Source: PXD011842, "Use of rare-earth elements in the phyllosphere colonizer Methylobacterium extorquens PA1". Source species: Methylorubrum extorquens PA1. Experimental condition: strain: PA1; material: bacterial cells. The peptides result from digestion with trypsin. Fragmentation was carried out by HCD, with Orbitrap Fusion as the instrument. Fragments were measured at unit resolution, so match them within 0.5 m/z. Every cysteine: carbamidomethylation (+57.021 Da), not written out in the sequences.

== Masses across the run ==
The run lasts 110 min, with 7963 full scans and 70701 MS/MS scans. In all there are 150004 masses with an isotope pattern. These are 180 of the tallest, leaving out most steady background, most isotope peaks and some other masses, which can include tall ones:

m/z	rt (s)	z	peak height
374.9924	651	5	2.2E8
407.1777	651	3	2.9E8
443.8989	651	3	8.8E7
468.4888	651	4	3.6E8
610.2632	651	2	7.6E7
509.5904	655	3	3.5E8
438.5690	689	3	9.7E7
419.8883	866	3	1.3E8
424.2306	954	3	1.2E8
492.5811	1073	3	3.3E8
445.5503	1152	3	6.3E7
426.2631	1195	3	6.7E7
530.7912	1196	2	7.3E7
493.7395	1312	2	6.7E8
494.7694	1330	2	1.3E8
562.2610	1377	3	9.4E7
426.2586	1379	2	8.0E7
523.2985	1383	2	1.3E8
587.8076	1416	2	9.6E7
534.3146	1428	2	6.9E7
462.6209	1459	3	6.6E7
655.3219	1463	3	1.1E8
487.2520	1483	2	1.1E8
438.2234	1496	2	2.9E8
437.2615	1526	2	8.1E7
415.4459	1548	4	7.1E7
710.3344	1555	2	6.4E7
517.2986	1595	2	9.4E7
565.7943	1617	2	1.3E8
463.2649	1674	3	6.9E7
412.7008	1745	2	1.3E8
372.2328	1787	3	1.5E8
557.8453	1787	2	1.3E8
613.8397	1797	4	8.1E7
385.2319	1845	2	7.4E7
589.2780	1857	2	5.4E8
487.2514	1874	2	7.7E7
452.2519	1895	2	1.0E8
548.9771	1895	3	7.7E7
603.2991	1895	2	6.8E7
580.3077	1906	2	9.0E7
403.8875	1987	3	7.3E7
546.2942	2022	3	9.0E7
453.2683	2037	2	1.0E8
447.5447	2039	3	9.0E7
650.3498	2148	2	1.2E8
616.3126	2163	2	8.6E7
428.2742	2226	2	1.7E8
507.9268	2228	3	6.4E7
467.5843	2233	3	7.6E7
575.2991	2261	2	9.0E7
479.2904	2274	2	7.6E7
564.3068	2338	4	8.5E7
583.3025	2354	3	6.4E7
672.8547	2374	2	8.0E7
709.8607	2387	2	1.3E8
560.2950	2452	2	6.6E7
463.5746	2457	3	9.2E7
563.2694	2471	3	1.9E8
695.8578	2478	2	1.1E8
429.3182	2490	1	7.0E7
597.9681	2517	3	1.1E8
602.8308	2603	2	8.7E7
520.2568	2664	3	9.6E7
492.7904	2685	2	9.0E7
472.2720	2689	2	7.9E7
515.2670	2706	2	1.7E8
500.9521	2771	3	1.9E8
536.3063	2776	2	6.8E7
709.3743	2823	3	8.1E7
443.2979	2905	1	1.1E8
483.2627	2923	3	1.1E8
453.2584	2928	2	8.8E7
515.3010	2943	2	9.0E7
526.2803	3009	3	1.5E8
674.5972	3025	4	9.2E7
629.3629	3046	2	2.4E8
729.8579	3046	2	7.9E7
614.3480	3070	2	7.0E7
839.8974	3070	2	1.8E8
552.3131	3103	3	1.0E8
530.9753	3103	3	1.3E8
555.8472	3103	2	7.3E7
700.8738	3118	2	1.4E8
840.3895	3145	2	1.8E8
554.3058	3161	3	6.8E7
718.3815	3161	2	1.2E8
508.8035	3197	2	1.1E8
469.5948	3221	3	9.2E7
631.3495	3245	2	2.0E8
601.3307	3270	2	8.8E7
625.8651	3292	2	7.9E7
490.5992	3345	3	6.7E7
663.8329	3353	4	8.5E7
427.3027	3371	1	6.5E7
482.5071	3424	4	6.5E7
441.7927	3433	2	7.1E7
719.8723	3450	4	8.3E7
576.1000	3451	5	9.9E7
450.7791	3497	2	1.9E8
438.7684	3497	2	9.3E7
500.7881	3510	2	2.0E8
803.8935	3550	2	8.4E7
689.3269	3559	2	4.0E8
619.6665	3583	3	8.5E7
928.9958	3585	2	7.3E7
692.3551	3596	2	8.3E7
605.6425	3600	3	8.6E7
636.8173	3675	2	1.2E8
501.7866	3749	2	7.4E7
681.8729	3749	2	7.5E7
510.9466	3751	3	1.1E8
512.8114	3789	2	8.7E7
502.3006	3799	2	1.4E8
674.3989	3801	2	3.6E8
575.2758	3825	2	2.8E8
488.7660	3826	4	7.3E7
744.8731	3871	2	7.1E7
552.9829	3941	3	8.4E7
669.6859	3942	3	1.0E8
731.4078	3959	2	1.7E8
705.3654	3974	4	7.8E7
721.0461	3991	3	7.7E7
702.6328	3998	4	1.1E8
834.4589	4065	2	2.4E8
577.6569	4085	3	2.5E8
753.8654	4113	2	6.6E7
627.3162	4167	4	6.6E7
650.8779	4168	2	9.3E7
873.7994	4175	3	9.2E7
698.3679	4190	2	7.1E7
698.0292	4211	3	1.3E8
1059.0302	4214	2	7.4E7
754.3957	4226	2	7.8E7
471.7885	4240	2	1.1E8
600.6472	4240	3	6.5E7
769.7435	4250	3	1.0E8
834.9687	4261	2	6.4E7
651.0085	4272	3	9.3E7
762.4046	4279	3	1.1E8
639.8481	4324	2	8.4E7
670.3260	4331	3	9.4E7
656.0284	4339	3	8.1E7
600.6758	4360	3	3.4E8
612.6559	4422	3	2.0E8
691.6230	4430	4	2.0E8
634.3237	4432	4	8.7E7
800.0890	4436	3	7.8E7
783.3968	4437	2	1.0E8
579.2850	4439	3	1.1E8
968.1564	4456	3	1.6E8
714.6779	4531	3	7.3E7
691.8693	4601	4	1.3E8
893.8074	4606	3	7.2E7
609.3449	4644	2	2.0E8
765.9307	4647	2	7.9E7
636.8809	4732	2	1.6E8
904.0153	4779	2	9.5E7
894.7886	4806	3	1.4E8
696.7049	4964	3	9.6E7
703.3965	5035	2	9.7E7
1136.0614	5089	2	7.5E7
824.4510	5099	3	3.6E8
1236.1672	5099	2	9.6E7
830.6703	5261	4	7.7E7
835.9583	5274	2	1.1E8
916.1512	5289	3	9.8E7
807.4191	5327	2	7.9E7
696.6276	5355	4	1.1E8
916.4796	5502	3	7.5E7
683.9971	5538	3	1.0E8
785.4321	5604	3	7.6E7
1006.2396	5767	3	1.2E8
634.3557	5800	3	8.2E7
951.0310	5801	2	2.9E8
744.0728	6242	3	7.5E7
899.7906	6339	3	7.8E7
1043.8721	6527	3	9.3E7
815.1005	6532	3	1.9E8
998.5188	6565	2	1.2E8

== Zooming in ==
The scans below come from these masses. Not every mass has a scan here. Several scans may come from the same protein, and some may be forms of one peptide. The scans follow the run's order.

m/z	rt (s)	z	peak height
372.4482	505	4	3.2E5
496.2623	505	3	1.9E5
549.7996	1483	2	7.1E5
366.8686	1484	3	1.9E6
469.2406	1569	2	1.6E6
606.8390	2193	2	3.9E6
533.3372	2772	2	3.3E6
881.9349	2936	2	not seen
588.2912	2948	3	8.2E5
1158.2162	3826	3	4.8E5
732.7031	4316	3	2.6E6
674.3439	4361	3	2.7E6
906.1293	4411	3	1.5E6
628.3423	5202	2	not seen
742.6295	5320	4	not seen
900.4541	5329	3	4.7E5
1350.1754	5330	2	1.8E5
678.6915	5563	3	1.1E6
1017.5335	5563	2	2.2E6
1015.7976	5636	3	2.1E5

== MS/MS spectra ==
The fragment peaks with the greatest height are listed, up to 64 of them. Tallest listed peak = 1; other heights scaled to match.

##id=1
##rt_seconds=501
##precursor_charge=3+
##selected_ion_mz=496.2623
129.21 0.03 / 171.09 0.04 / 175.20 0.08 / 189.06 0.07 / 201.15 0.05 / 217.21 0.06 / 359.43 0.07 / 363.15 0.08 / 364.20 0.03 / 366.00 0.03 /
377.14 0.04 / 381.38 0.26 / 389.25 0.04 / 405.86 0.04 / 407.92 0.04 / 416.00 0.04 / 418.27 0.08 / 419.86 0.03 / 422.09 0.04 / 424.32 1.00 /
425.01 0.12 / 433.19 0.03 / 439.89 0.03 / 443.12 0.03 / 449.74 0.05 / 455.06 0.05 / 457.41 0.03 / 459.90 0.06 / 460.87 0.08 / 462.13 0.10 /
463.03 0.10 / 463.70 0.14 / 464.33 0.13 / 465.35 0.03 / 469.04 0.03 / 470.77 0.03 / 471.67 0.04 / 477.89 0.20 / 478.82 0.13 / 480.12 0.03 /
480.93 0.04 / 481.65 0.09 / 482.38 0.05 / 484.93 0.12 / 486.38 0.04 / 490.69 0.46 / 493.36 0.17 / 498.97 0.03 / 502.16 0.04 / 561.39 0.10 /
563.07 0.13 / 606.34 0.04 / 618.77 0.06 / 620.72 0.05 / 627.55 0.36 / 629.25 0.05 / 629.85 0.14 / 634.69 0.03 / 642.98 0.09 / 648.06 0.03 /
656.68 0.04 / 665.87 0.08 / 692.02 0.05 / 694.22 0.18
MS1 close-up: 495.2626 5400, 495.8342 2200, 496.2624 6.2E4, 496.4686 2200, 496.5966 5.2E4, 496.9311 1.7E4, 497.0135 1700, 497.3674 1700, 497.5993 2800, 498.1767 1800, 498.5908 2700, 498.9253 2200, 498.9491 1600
Marked peaks: 424.32 [y11³⁺], 490.69 [prec-H2O³⁺], 381.38 [y10³⁺], 493.36 [y9²⁺], 463.70 [b8²⁺], 563.07 [b10²⁺], 561.39 [y5], 462.13 [y4], 363.15 [y3], 175.20 [y1], 189.06 [a2], 217.21 [b2], 502.16 [b4]
Potential peptides: {"SEERGPNRVVSTR": "firm, 99%"}
Protein: Toluene tolerance protein (BK022_15505, A0A1S1P7T9, Methylorubrum extorquens)

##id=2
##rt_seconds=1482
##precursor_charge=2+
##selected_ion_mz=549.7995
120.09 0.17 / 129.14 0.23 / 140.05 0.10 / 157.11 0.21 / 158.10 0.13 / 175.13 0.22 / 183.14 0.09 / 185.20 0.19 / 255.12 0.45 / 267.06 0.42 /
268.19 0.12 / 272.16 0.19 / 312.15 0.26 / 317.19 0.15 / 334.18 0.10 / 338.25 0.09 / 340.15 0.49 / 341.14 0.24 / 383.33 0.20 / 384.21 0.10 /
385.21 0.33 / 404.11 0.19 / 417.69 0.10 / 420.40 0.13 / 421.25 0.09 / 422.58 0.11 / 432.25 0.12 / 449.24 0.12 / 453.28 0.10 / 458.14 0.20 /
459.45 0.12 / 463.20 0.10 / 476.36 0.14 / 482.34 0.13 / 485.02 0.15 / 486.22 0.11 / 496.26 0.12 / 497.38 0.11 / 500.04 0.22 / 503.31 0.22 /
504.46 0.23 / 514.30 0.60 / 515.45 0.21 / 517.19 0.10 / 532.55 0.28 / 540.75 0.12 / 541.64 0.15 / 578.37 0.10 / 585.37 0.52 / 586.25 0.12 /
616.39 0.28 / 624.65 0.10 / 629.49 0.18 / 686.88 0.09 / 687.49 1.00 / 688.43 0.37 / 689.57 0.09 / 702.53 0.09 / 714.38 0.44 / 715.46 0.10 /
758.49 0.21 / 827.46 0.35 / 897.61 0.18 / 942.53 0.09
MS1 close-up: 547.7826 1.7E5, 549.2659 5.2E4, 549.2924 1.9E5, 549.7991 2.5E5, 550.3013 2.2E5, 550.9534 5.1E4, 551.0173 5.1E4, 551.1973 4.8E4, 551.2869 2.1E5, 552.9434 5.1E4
Marked peaks: 514.30 [y4], 585.37 [b5], 255.12 [y2-NH3], 714.38 [b6], 827.46 [b7], 385.21 [y3], 175.13 [y1], 515.45 [y4 isotope], 758.49 [y6], 157.11 [a2 or y1-H2O], 272.16 [y2], 185.20 [b2], 629.49 [y5], 496.26 [y4-H2O], 586.25 [b5 isotope], 540.75 [prec-H2O²⁺], 715.46 [b6 isotope], 453.28 [b4-NH3]
Potential peptides: {"ALREDEIPR": "firm, 99%"}
Protein: Alkene reductase (KEC54_11700, A0A2N9AT55, Methylorubrum extorquens)

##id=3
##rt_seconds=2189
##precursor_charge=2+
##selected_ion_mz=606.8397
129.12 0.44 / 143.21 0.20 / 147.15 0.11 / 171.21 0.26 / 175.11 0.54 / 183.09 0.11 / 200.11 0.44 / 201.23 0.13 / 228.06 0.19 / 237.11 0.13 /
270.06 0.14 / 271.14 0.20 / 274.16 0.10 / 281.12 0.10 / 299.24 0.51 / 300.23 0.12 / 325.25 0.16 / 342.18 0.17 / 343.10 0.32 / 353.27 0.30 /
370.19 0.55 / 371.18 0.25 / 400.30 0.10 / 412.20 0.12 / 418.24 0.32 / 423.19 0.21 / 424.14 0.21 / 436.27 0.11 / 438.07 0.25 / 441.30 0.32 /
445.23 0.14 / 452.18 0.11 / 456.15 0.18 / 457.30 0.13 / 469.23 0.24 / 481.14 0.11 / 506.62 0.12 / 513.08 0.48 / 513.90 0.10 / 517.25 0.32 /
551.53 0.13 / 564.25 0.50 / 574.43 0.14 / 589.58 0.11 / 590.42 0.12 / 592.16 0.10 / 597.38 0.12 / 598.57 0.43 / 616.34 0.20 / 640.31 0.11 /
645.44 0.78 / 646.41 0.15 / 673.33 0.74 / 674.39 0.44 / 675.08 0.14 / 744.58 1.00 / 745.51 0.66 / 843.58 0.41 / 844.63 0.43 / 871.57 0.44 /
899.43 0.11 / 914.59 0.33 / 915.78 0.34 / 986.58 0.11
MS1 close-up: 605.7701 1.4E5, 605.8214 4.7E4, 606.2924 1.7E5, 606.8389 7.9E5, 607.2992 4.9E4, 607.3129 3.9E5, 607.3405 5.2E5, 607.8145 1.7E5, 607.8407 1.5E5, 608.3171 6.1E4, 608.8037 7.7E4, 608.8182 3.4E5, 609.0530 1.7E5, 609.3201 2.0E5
Marked peaks: 744.58 [y8], 673.33 [y7], 370.19 [b4], 175.11 [y1], 299.24 [b3], 843.58 [y9], 914.59 [y10], 517.25 [y5], 418.24 [y4], 353.27 [b4-NH3], 171.21 [b2], 469.23 [b5], 143.21 [a2], 616.34 [y6], 271.14 [a3], 342.18 [a4], 597.38 [b7], 452.18 [b5-NH3], 400.30 [y4-H2O], 281.12 [b3-H2O]
Potential peptides: {"VAQAVAGVVGADR": "firm, 99%"}
Protein: Alkene reductase (KEC54_11700, A0A2N9AT55, Methylorubrum extorquens)

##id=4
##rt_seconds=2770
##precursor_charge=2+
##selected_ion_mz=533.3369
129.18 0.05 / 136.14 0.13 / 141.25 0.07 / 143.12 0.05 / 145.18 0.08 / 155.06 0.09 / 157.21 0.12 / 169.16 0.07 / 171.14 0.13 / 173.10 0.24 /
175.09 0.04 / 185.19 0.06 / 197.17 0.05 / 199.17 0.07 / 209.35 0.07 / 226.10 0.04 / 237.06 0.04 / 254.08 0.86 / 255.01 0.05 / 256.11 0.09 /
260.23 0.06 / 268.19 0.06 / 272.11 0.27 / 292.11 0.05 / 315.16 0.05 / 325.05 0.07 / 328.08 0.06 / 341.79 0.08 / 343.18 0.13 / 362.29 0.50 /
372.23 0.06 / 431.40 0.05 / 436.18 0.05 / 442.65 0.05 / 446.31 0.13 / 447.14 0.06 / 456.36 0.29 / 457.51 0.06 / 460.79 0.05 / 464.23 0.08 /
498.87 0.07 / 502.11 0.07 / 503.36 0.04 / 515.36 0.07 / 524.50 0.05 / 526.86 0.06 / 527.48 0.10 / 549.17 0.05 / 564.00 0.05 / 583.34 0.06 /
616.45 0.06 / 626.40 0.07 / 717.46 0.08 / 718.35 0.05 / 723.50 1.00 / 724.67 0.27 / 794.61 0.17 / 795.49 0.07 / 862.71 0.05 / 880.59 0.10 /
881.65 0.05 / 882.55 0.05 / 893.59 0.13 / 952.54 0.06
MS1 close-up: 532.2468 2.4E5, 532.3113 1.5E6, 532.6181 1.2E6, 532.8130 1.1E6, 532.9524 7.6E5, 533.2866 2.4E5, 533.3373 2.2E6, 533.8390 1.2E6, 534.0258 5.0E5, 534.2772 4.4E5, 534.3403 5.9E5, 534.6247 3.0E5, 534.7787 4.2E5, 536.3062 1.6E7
Marked peaks: 723.50 [y7], 254.08 [b3-H2O], 362.29 [y7²⁺], 456.36 [y4], 724.67 [y7 isotope], 272.11 [b3], 173.10 [b2], 794.61 [y8], 343.18 [b4], 893.59 [y9], 527.48 [y5], 155.06 [b2-H2O], 145.18 [a2], 795.49 [y8 isotope], 626.40 [y6], 457.51 [y4 isotope], 260.23 [y2], 315.16 [a4], 129.18 [y1-H2O]
Potential peptides: {"ATVAPVAPVIK": "firm, 99%"}
Protein: Alkene reductase (KEC54_11700, A0A2N9AT55, Methylorubrum extorquens)

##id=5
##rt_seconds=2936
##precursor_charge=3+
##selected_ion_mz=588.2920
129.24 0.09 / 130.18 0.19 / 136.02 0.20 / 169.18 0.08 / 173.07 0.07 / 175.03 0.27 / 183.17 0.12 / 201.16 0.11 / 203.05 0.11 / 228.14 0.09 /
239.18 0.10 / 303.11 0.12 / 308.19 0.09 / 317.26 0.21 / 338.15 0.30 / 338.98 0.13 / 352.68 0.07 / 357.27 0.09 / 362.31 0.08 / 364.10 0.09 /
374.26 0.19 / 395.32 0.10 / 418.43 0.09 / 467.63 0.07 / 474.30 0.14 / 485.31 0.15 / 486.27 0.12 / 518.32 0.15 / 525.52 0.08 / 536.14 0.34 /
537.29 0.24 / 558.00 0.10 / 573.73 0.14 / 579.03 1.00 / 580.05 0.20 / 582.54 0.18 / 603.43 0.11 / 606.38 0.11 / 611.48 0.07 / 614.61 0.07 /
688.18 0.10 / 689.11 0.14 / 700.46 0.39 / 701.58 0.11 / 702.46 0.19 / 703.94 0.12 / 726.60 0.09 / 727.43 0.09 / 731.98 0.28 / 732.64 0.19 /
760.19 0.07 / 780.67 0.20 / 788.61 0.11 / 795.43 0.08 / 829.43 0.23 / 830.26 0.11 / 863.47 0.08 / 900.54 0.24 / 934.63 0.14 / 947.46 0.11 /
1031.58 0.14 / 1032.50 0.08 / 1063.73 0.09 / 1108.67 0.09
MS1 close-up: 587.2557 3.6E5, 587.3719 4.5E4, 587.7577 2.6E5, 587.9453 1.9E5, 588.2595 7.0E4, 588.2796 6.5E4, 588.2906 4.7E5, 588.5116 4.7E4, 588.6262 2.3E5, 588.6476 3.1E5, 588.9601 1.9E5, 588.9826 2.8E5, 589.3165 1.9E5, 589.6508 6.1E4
Marked peaks: 700.46 [y5], 536.14 [b5], 338.15 [b3], 175.03 [y1], 900.54 [y7], 829.43 [y6], 317.26 [b6²⁺], 136.02 [immonium Y], 732.64 [b7], 374.26 [y3], 582.54 [prec-H2O³⁺], 518.32 [b5-H2O], 934.63 [b9], 1031.58 [y8], 303.11 [y2], 701.58 [y5 isotope], 830.26 [y6 isotope], 239.18 [b2], 357.27 [y3-NH3], 1063.73 [b10], 1032.50 [y8 isotope], 863.47 [b8], 467.63 [b9²⁺], 614.61 [y10²⁺]
Potential peptides: {"THVPTPVMAEYYAQR": "firm, 99%"}
Protein: Alkene reductase (KEC54_11700, A0A2N9AT55, Methylorubrum extorquens)

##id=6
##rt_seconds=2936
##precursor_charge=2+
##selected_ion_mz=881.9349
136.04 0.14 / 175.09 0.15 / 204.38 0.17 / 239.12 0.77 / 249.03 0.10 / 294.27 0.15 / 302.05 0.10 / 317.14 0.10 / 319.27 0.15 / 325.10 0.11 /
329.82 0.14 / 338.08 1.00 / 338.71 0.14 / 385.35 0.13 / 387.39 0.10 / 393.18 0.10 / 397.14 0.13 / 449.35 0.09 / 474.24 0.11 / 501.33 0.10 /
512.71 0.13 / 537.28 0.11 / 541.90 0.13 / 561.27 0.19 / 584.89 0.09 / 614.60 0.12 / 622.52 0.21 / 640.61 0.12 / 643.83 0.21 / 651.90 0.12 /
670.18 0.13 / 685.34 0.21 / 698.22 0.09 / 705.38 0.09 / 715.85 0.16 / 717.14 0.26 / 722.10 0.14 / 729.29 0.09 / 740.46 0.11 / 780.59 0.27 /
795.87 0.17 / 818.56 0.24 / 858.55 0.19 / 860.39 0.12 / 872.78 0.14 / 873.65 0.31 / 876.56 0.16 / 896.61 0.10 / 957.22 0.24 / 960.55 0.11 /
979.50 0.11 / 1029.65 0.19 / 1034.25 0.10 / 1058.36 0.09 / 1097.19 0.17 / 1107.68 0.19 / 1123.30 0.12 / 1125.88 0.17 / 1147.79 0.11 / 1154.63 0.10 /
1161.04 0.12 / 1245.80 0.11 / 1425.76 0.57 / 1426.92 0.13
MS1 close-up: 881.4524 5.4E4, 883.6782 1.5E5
Same neutral mass as scan 5, at another charge and at about the same time. The peaks in common include that scan's b2, b3, y1 and y10²⁺.
Marked peaks: 338.08 [b3], 239.12 [b2], 1425.76 [y12], 175.09 [y1], 872.78 [prec-H2O²⁺], 136.04 [immonium Y], 1426.92 [y12 isotope], 614.60 [y10²⁺], 537.28 [y4]
Potential peptides: {"THVPTPVMAEYYAQR": "good, 90%"}
Protein: Alkene reductase (KEC54_11700, A0A2N9AT55, Methylorubrum extorquens)

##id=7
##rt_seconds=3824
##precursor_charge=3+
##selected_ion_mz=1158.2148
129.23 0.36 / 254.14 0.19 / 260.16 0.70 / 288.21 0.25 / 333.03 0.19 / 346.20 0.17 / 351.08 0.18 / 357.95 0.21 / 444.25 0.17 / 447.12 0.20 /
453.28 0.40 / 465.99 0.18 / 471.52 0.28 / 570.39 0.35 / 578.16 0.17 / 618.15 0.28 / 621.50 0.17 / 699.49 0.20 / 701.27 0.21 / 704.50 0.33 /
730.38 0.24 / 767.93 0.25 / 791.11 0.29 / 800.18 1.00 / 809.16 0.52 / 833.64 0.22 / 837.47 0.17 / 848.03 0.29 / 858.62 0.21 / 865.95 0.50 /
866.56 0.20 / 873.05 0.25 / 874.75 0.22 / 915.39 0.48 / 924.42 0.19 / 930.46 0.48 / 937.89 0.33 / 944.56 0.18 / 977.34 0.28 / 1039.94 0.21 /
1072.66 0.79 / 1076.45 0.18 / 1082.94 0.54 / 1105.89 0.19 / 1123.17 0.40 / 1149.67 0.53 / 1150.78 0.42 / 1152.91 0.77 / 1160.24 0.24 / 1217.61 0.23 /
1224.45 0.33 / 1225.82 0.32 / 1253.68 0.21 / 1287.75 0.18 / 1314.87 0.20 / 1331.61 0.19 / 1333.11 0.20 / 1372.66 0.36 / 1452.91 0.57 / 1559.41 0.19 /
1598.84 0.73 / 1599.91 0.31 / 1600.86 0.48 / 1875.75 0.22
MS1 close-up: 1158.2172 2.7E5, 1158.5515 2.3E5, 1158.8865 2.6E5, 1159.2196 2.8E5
Marked peaks: 809.16 [y14²⁺], 930.46 [b9], 937.89 [y26³⁺], 977.34 [b19²⁺], 288.21 [b5²⁺], 1160.24 [b22²⁺], 1253.68 [y11], 866.56 [y15²⁺], 254.14 [b3-H2O], 1105.89 [y30³⁺], 465.99 [b9²⁺], 837.47 [y7]
Potential peptides: {"TGIRFSPNGPIQGVDDSN(deam)PHEVFGLAAEMMER": "tentative, 40%", "TGIRFSPNGPIQ(deam)GVDDSNPHEVFGLAAEMMER": "speculative, 5%", "TGIRFSPN(deam)GPIQGVDDSNPHEVFGLAAEMMER": "speculative, 5%"}
Protein: Alkene reductase (KEC54_11700, A0A2N9AT55, Methylorubrum extorquens), if the peptide is right

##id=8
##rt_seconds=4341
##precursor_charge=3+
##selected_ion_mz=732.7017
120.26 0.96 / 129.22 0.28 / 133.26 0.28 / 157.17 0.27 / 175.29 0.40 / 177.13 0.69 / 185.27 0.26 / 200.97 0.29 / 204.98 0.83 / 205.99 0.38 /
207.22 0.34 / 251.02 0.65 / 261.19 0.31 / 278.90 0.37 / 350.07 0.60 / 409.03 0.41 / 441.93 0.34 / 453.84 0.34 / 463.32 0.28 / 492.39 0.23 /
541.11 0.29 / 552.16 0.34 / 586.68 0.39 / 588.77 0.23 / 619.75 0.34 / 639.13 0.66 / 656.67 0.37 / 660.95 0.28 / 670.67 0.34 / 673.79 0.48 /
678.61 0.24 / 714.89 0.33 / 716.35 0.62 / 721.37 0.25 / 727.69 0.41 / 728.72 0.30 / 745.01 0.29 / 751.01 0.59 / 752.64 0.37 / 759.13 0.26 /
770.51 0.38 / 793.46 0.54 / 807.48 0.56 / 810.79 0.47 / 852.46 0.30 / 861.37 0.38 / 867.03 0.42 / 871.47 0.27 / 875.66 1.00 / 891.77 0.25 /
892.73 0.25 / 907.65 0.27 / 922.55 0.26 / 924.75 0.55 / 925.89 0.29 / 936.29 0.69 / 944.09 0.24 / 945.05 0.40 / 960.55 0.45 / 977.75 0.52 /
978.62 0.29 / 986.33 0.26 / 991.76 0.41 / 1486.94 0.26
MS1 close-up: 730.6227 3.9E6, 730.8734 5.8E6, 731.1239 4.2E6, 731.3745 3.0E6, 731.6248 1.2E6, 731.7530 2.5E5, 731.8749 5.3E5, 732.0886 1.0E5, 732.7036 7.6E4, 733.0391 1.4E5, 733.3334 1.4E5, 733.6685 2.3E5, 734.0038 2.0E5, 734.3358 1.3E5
Marked peaks: none made
Potential peptides: no confident match

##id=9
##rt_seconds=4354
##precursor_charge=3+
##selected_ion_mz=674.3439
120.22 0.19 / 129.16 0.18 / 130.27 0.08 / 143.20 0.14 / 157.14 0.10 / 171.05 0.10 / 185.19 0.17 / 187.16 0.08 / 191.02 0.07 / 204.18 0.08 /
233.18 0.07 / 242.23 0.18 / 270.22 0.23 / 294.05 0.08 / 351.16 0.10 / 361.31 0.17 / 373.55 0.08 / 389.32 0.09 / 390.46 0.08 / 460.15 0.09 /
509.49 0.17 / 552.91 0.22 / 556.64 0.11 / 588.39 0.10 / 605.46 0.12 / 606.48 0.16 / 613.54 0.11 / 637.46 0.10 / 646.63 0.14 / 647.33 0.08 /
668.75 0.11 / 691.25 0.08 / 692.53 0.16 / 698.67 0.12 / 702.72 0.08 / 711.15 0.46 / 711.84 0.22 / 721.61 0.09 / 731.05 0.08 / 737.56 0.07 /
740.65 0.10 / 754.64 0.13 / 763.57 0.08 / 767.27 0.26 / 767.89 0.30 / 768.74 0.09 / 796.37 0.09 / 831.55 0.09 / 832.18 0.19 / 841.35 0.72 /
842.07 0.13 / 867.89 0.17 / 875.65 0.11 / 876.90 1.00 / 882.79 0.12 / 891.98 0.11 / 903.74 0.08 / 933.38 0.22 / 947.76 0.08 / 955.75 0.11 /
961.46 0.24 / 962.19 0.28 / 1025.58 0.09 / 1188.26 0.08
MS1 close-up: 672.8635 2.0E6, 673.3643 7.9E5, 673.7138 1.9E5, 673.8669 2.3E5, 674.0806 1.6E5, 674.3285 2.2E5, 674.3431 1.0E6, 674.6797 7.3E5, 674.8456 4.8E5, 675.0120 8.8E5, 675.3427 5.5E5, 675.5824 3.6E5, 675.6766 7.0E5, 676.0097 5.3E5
Marked peaks: 876.90 [y16²⁺], 841.35 [y15²⁺], 711.15 [y13²⁺], 767.27 [y14²⁺], 961.46 [y18²⁺], 270.22 [b3], 933.38 [y17²⁺], 120.22 [immonium F], 242.23 [a3], 129.16 [a2 or y1-H2O], 509.49 [b9²⁺ or y5], 361.31 [y7²⁺], 646.63 [y12²⁺], 613.54 [b11-H2O²⁺], 157.14 [b2], 351.16 [y3], 204.18 [y2], 187.16 [y2-NH3]
Potential peptides: {"VGLAFIEMREPGPDGTFGK": "firm, 99%"}
Protein: Alkene reductase (KEC54_11700, A0A2N9AT55, Methylorubrum extorquens)

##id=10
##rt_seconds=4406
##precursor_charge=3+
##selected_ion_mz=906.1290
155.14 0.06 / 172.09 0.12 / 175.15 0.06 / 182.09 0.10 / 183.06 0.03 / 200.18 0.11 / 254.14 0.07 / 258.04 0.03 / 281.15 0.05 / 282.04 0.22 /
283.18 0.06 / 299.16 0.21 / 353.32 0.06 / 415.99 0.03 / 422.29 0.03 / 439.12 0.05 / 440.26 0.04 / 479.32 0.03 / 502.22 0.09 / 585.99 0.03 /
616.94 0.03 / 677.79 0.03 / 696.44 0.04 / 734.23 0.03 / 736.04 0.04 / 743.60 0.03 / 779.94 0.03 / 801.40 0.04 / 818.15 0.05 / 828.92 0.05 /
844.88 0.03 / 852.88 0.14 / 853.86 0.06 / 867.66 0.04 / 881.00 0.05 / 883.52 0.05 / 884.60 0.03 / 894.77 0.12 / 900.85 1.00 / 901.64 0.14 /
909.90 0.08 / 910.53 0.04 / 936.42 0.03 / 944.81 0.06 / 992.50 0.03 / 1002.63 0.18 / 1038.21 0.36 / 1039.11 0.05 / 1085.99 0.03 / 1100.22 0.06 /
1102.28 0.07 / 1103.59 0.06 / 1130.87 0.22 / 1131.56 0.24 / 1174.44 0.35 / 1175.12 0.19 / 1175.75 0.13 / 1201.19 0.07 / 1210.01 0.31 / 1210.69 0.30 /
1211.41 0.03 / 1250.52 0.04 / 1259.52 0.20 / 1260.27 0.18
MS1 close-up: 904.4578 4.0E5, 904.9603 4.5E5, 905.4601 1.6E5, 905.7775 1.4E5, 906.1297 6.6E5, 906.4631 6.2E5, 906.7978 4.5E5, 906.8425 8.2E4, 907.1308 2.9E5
Marked peaks: 1174.44 [y22²⁺], 1210.01 [y23²⁺], 282.04 [b3-NH3], 1130.87 [y21²⁺], 299.16 [b3], 1259.52 [y24²⁺], 852.88 [b17²⁺ or y15²⁺], 1175.75 [y10], 172.09 [a2], 200.18 [b2], 182.09 [b2-H2O], 502.22 [y4], 1102.28 [y20²⁺], 175.15 [y1], 281.15 [b3-H2O], 743.60 [y13²⁺]
Potential peptides: {"QAVASGEADAIAFGRPYIANPDLVDR": "firm, 99%"}
Protein: Alkene reductase (KEC54_11700, A0A2N9AT55, Methylorubrum extorquens)

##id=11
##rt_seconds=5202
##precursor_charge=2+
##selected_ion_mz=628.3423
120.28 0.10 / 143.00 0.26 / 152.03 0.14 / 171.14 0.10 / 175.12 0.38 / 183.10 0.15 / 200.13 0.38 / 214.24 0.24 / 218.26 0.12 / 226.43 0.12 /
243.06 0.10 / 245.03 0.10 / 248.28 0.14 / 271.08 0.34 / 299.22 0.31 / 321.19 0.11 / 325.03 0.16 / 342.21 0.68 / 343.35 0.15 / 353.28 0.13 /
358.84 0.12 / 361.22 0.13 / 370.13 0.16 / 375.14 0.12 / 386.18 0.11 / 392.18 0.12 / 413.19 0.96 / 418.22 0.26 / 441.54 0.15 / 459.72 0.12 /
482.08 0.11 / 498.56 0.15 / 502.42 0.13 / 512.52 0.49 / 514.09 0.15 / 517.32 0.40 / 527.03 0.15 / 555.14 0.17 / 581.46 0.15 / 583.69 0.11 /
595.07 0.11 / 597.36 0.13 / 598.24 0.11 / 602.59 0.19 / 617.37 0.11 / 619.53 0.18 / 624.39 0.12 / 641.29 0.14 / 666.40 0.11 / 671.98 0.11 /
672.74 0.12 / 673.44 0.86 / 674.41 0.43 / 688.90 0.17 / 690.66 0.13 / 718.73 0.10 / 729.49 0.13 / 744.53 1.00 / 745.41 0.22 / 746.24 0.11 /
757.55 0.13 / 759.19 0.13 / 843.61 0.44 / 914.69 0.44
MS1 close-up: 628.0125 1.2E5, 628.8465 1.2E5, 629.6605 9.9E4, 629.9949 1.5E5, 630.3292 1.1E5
Relative to scan 3, this peptide measures about 43.01 Da heavier. The peaks in common include scan 3's y1, y4, y5, y7, y8, y9 and y10. Shifted by that mass: that scan's b2 to 214.24, b3 to 342.21, b4 to 413.19, b5 to 512.52.
Marked peaks: 744.53 [y8], 413.19 [b4], 673.44 [y7], 342.21 [b3], 512.52 [b5], 843.61 [y9], 914.69 [y10], 674.41 [y7 isotope], 517.32 [y5], 175.12 [y1], 143.00 [b1], 418.22 [y4], 214.24 [b2], 745.41 [y8 isotope], 619.53 [prec-H2O²⁺], 361.22 [y3]
Potential peptides: {"(carb)-VAQAVAGVVGADR": "good, 90%"}
Protein: Alkene reductase (KEC54_11700, A0A2N9AT55, Methylorubrum extorquens)

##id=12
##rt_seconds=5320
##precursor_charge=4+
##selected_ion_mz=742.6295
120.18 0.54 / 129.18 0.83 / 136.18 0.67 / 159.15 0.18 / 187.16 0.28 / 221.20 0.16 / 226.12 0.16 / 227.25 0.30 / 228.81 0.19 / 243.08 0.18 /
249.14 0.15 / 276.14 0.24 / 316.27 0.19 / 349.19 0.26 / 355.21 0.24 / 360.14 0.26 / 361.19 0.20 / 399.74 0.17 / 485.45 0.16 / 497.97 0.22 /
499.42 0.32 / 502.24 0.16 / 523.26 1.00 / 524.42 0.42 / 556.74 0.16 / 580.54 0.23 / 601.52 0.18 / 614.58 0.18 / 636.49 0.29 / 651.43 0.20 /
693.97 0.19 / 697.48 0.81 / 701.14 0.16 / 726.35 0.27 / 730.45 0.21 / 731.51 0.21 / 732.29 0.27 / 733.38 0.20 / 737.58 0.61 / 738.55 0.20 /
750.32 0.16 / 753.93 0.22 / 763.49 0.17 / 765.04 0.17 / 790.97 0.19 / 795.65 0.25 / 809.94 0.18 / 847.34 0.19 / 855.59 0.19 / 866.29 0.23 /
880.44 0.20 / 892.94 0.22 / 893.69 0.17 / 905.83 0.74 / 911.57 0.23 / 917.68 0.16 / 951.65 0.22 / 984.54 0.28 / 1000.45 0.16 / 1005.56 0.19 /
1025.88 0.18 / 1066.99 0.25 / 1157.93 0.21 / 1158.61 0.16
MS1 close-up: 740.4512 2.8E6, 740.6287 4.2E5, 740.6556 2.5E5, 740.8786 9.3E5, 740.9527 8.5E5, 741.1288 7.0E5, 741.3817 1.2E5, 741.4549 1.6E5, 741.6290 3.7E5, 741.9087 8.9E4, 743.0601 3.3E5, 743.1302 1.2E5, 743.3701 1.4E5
Marked peaks: 523.26 [y4], 905.83 [y15²⁺], 136.18 [immonium Y], 737.58 [y6], 120.18 [immonium F], 524.42 [y4 isotope], 636.49 [y5], 360.14 [y3], 349.19 [a3], 1066.99 [b18²⁺], 911.57 [b16²⁺], 731.51 [b6], 738.55 [y6 isotope], 847.34 [b15²⁺], 221.20 [a2], 1158.61 [b10], 249.14 [b2]
Potential peptides: {"TFKPEQQDALTETFGKYFVTLYANR": "good, 90%"}
Protein: Toluene tolerance protein (BK022_15505, A0A1S1P7T9, Methylorubrum extorquens)

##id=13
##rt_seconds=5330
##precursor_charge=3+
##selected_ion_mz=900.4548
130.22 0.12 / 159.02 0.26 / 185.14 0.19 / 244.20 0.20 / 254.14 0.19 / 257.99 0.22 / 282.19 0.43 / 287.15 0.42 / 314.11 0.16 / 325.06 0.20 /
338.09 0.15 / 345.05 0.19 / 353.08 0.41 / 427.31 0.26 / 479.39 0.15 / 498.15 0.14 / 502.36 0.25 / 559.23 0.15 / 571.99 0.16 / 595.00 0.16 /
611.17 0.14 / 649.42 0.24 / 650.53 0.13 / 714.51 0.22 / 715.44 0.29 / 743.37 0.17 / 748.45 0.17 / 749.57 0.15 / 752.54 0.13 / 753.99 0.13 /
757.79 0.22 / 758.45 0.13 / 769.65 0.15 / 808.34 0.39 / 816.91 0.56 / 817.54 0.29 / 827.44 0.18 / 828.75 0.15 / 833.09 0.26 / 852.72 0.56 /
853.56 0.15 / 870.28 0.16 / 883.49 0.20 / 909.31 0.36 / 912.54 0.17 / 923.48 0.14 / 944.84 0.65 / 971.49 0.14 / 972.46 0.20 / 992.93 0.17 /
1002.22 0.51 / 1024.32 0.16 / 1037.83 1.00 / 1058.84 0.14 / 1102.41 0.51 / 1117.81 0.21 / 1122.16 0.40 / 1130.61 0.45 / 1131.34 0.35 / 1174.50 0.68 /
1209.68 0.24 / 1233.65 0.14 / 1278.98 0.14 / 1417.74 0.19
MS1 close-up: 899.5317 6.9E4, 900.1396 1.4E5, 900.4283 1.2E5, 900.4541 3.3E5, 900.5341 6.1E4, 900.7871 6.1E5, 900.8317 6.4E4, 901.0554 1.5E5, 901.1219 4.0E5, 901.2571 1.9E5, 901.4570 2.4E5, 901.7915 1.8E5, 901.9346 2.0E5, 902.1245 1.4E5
Against scan 10, this peptide measures about 17.02 Da lighter. Shared peaks include that scan's y4, y13²⁺, y20²⁺, y21²⁺, y22²⁺ and y23²⁺. Shifted by that mass: scan 10's b3 to 282.19.
Marked peaks: 1037.83 [y19²⁺], 1174.50 [y22²⁺], 944.84 [y17²⁺], 816.91 [y14²⁺], 852.72 [y15²⁺], 1102.41 [y20²⁺], 1002.22 [y18²⁺], 1130.61 [y21²⁺], 282.19 [b3], 353.08 [b4], 909.31 [y16²⁺], 502.36 [y4], 1209.68 [y23²⁺], 714.51 [y6 or b15²⁺], 883.49 [b10], 254.14 [a3], 743.37 [y13²⁺], 479.39 [b6-H2O]
Potential peptides: {"(pyro)-QAVASGEADAIAFGRPYIANPDLVDR": "firm, 99%"}
Protein: Alkene reductase (KEC54_11700, A0A2N9AT55, Methylorubrum extorquens)

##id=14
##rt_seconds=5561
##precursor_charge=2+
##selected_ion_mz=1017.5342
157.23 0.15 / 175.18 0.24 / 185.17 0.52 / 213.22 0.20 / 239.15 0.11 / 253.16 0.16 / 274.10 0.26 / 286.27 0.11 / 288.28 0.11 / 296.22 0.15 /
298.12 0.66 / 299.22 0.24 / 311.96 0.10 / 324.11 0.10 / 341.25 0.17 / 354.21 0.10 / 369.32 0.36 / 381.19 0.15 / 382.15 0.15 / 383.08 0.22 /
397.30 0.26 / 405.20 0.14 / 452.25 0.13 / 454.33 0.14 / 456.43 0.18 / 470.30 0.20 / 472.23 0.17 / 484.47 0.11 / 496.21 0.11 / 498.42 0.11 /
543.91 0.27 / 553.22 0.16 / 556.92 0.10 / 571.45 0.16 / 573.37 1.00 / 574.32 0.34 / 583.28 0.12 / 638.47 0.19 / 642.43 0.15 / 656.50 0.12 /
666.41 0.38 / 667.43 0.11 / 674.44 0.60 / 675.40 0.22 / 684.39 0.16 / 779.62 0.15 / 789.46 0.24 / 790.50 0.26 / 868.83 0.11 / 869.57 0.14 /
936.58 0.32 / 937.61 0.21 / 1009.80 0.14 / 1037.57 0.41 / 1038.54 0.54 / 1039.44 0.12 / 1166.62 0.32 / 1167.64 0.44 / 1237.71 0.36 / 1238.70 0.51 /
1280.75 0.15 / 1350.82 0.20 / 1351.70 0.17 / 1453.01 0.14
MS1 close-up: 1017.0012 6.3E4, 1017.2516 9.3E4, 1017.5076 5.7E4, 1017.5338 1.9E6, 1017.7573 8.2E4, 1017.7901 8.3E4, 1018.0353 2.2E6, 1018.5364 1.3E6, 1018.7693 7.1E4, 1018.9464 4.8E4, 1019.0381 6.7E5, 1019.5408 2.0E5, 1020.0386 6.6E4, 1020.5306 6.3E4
Marked peaks: 573.37 [y5], 298.12 [b3], 674.44 [y6], 185.17 [b2], 1037.57 [y9], 666.41 [b7-H2O], 369.32 [a4], 1237.71 [y11], 574.32 [y5 isotope], 936.58 [y8], 1166.62 [y10], 274.10 [y2], 397.30 [b4], 789.46 [y7], 175.18 [y1], 675.40 [y6 isotope], 937.61 [y8 isotope], 1350.82 [y12], 1351.70 [y12 isotope], 684.39 [b7], 157.23 [a2], 779.62 [b8-H2O], 405.20 [y3], 454.33 [b5], 656.50 [a7], 583.28 [b6], 667.43 [b7-H2O isotope]
Potential peptides: {"LAIVGETLAETFDTPAMVR": "firm, 99%"}
Protein: Toluene tolerance protein (BK022_15505, A0A1S1P7T9, Methylorubrum extorquens)

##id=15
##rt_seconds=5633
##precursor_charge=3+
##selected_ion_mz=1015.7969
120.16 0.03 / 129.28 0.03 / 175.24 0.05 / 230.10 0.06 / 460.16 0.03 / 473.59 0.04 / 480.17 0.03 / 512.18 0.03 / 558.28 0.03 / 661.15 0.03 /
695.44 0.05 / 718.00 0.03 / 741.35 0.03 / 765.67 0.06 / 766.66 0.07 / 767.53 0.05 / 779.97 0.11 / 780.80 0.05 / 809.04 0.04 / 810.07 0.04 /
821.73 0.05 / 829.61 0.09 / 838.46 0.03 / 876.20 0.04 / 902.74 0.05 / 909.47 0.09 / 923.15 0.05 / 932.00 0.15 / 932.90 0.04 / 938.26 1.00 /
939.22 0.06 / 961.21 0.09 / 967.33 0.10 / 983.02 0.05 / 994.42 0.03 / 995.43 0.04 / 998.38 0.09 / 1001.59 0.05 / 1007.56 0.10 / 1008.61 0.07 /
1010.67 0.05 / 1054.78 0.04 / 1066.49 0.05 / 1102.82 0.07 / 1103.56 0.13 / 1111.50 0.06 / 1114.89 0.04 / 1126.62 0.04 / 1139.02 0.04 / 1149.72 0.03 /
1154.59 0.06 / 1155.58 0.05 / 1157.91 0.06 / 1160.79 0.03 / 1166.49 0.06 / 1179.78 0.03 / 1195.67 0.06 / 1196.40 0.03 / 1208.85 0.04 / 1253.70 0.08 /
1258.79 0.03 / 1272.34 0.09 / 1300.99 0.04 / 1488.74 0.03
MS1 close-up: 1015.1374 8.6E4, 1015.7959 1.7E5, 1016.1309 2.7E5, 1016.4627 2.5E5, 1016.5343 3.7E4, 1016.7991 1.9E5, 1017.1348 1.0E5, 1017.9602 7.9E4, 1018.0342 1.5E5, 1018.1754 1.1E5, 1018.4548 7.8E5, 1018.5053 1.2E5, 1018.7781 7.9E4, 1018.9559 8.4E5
Marked peaks: 932.00 [y26-H2O³⁺], 967.33 [y17²⁺], 1007.56 [y9], 961.21 [y27-H2O³⁺ or y27-NH3³⁺], 998.38 [b10], 909.47 [y16²⁺], 1253.70 [y11], 1102.82 [y20²⁺], 1008.61 [y9 isotope], 1154.59 [y10], 1155.58 [y10 isotope], 695.44 [y5], 175.24 [y1], 809.04 [y14²⁺]
Potential peptides: {"FSPN(deam)GPIQGVDDSNPHEVFGLAAEMMER": "fair, 80%"}
Protein: Alkene reductase (KEC54_11700, A0A2N9AT55, Methylorubrum extorquens), if the peptide is right

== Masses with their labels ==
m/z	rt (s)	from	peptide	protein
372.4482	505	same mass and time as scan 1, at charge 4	SEERGPNRVVSTR	Toluene tolerance protein (A0A1S1P7T9)
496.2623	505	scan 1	SEERGPNRVVSTR	Toluene tolerance protein (A0A1S1P7T9)
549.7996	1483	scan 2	ALREDEIPR	Alkene reductase (A0A2N9AT55)
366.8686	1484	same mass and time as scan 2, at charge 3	ALREDEIPR	Alkene reductase (A0A2N9AT55)
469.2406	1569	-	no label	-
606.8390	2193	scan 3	VAQAVAGVVGADR	Alkene reductase (A0A2N9AT55)
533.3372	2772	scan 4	ATVAPVAPVIK	Alkene reductase (A0A2N9AT55)
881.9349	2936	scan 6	THVPTPVMAEYYAQR	Alkene reductase (A0A2N9AT55)
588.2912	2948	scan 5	THVPTPVMAEYYAQR	Alkene reductase (A0A2N9AT55)
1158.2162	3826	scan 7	TGIRFSPNGPIQGVDDSN(deam)PHEVFGLAAEMMER (only a guess)	Alkene reductase (A0A2N9AT55), if the peptide is right
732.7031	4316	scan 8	no label	-
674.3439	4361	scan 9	VGLAFIEMREPGPDGTFGK	Alkene reductase (A0A2N9AT55)
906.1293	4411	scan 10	QAVASGEADAIAFGRPYIANPDLVDR	Alkene reductase (A0A2N9AT55)
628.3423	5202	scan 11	(carb)-VAQAVAGVVGADR	Alkene reductase (A0A2N9AT55)
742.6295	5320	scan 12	TFKPEQQDALTETFGKYFVTLYANR	Toluene tolerance protein (A0A1S1P7T9)
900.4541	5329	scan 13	(pyro)-QAVASGEADAIAFGRPYIANPDLVDR	Alkene reductase (A0A2N9AT55)
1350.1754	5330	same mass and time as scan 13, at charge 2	(pyro)-QAVASGEADAIAFGRPYIANPDLVDR	Alkene reductase (A0A2N9AT55)
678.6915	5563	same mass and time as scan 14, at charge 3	LAIVGETLAETFDTPAMVR	Toluene tolerance protein (A0A1S1P7T9)
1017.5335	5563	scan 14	LAIVGETLAETFDTPAMVR	Toluene tolerance protein (A0A1S1P7T9)
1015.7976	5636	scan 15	FSPN(deam)GPIQGVDDSNPHEVFGLAAEMMER (uncertain)	Alkene reductase (A0A2N9AT55), if the peptide is right

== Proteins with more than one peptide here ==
- Scans 1, 12 and 14: 3 peptides of Toluene tolerance protein (BK022_15505, A0A1S1P7T9, Methylorubrum extorquens). These scans cover residues 58-76, 85-109 and 124-136 of its 207 residues.
- Scans 2, 3, 4, 5, 6, 9, 10, 11 and 13: 6 peptides of Alkene reductase (KEC54_11700, A0A2N9AT55, Methylorubrum extorquens). These scans cover residues 32-46, 142-150, 209-221, 254-283 and 303-328 of its 362 residues. Scans 7 and 15 may belong here too.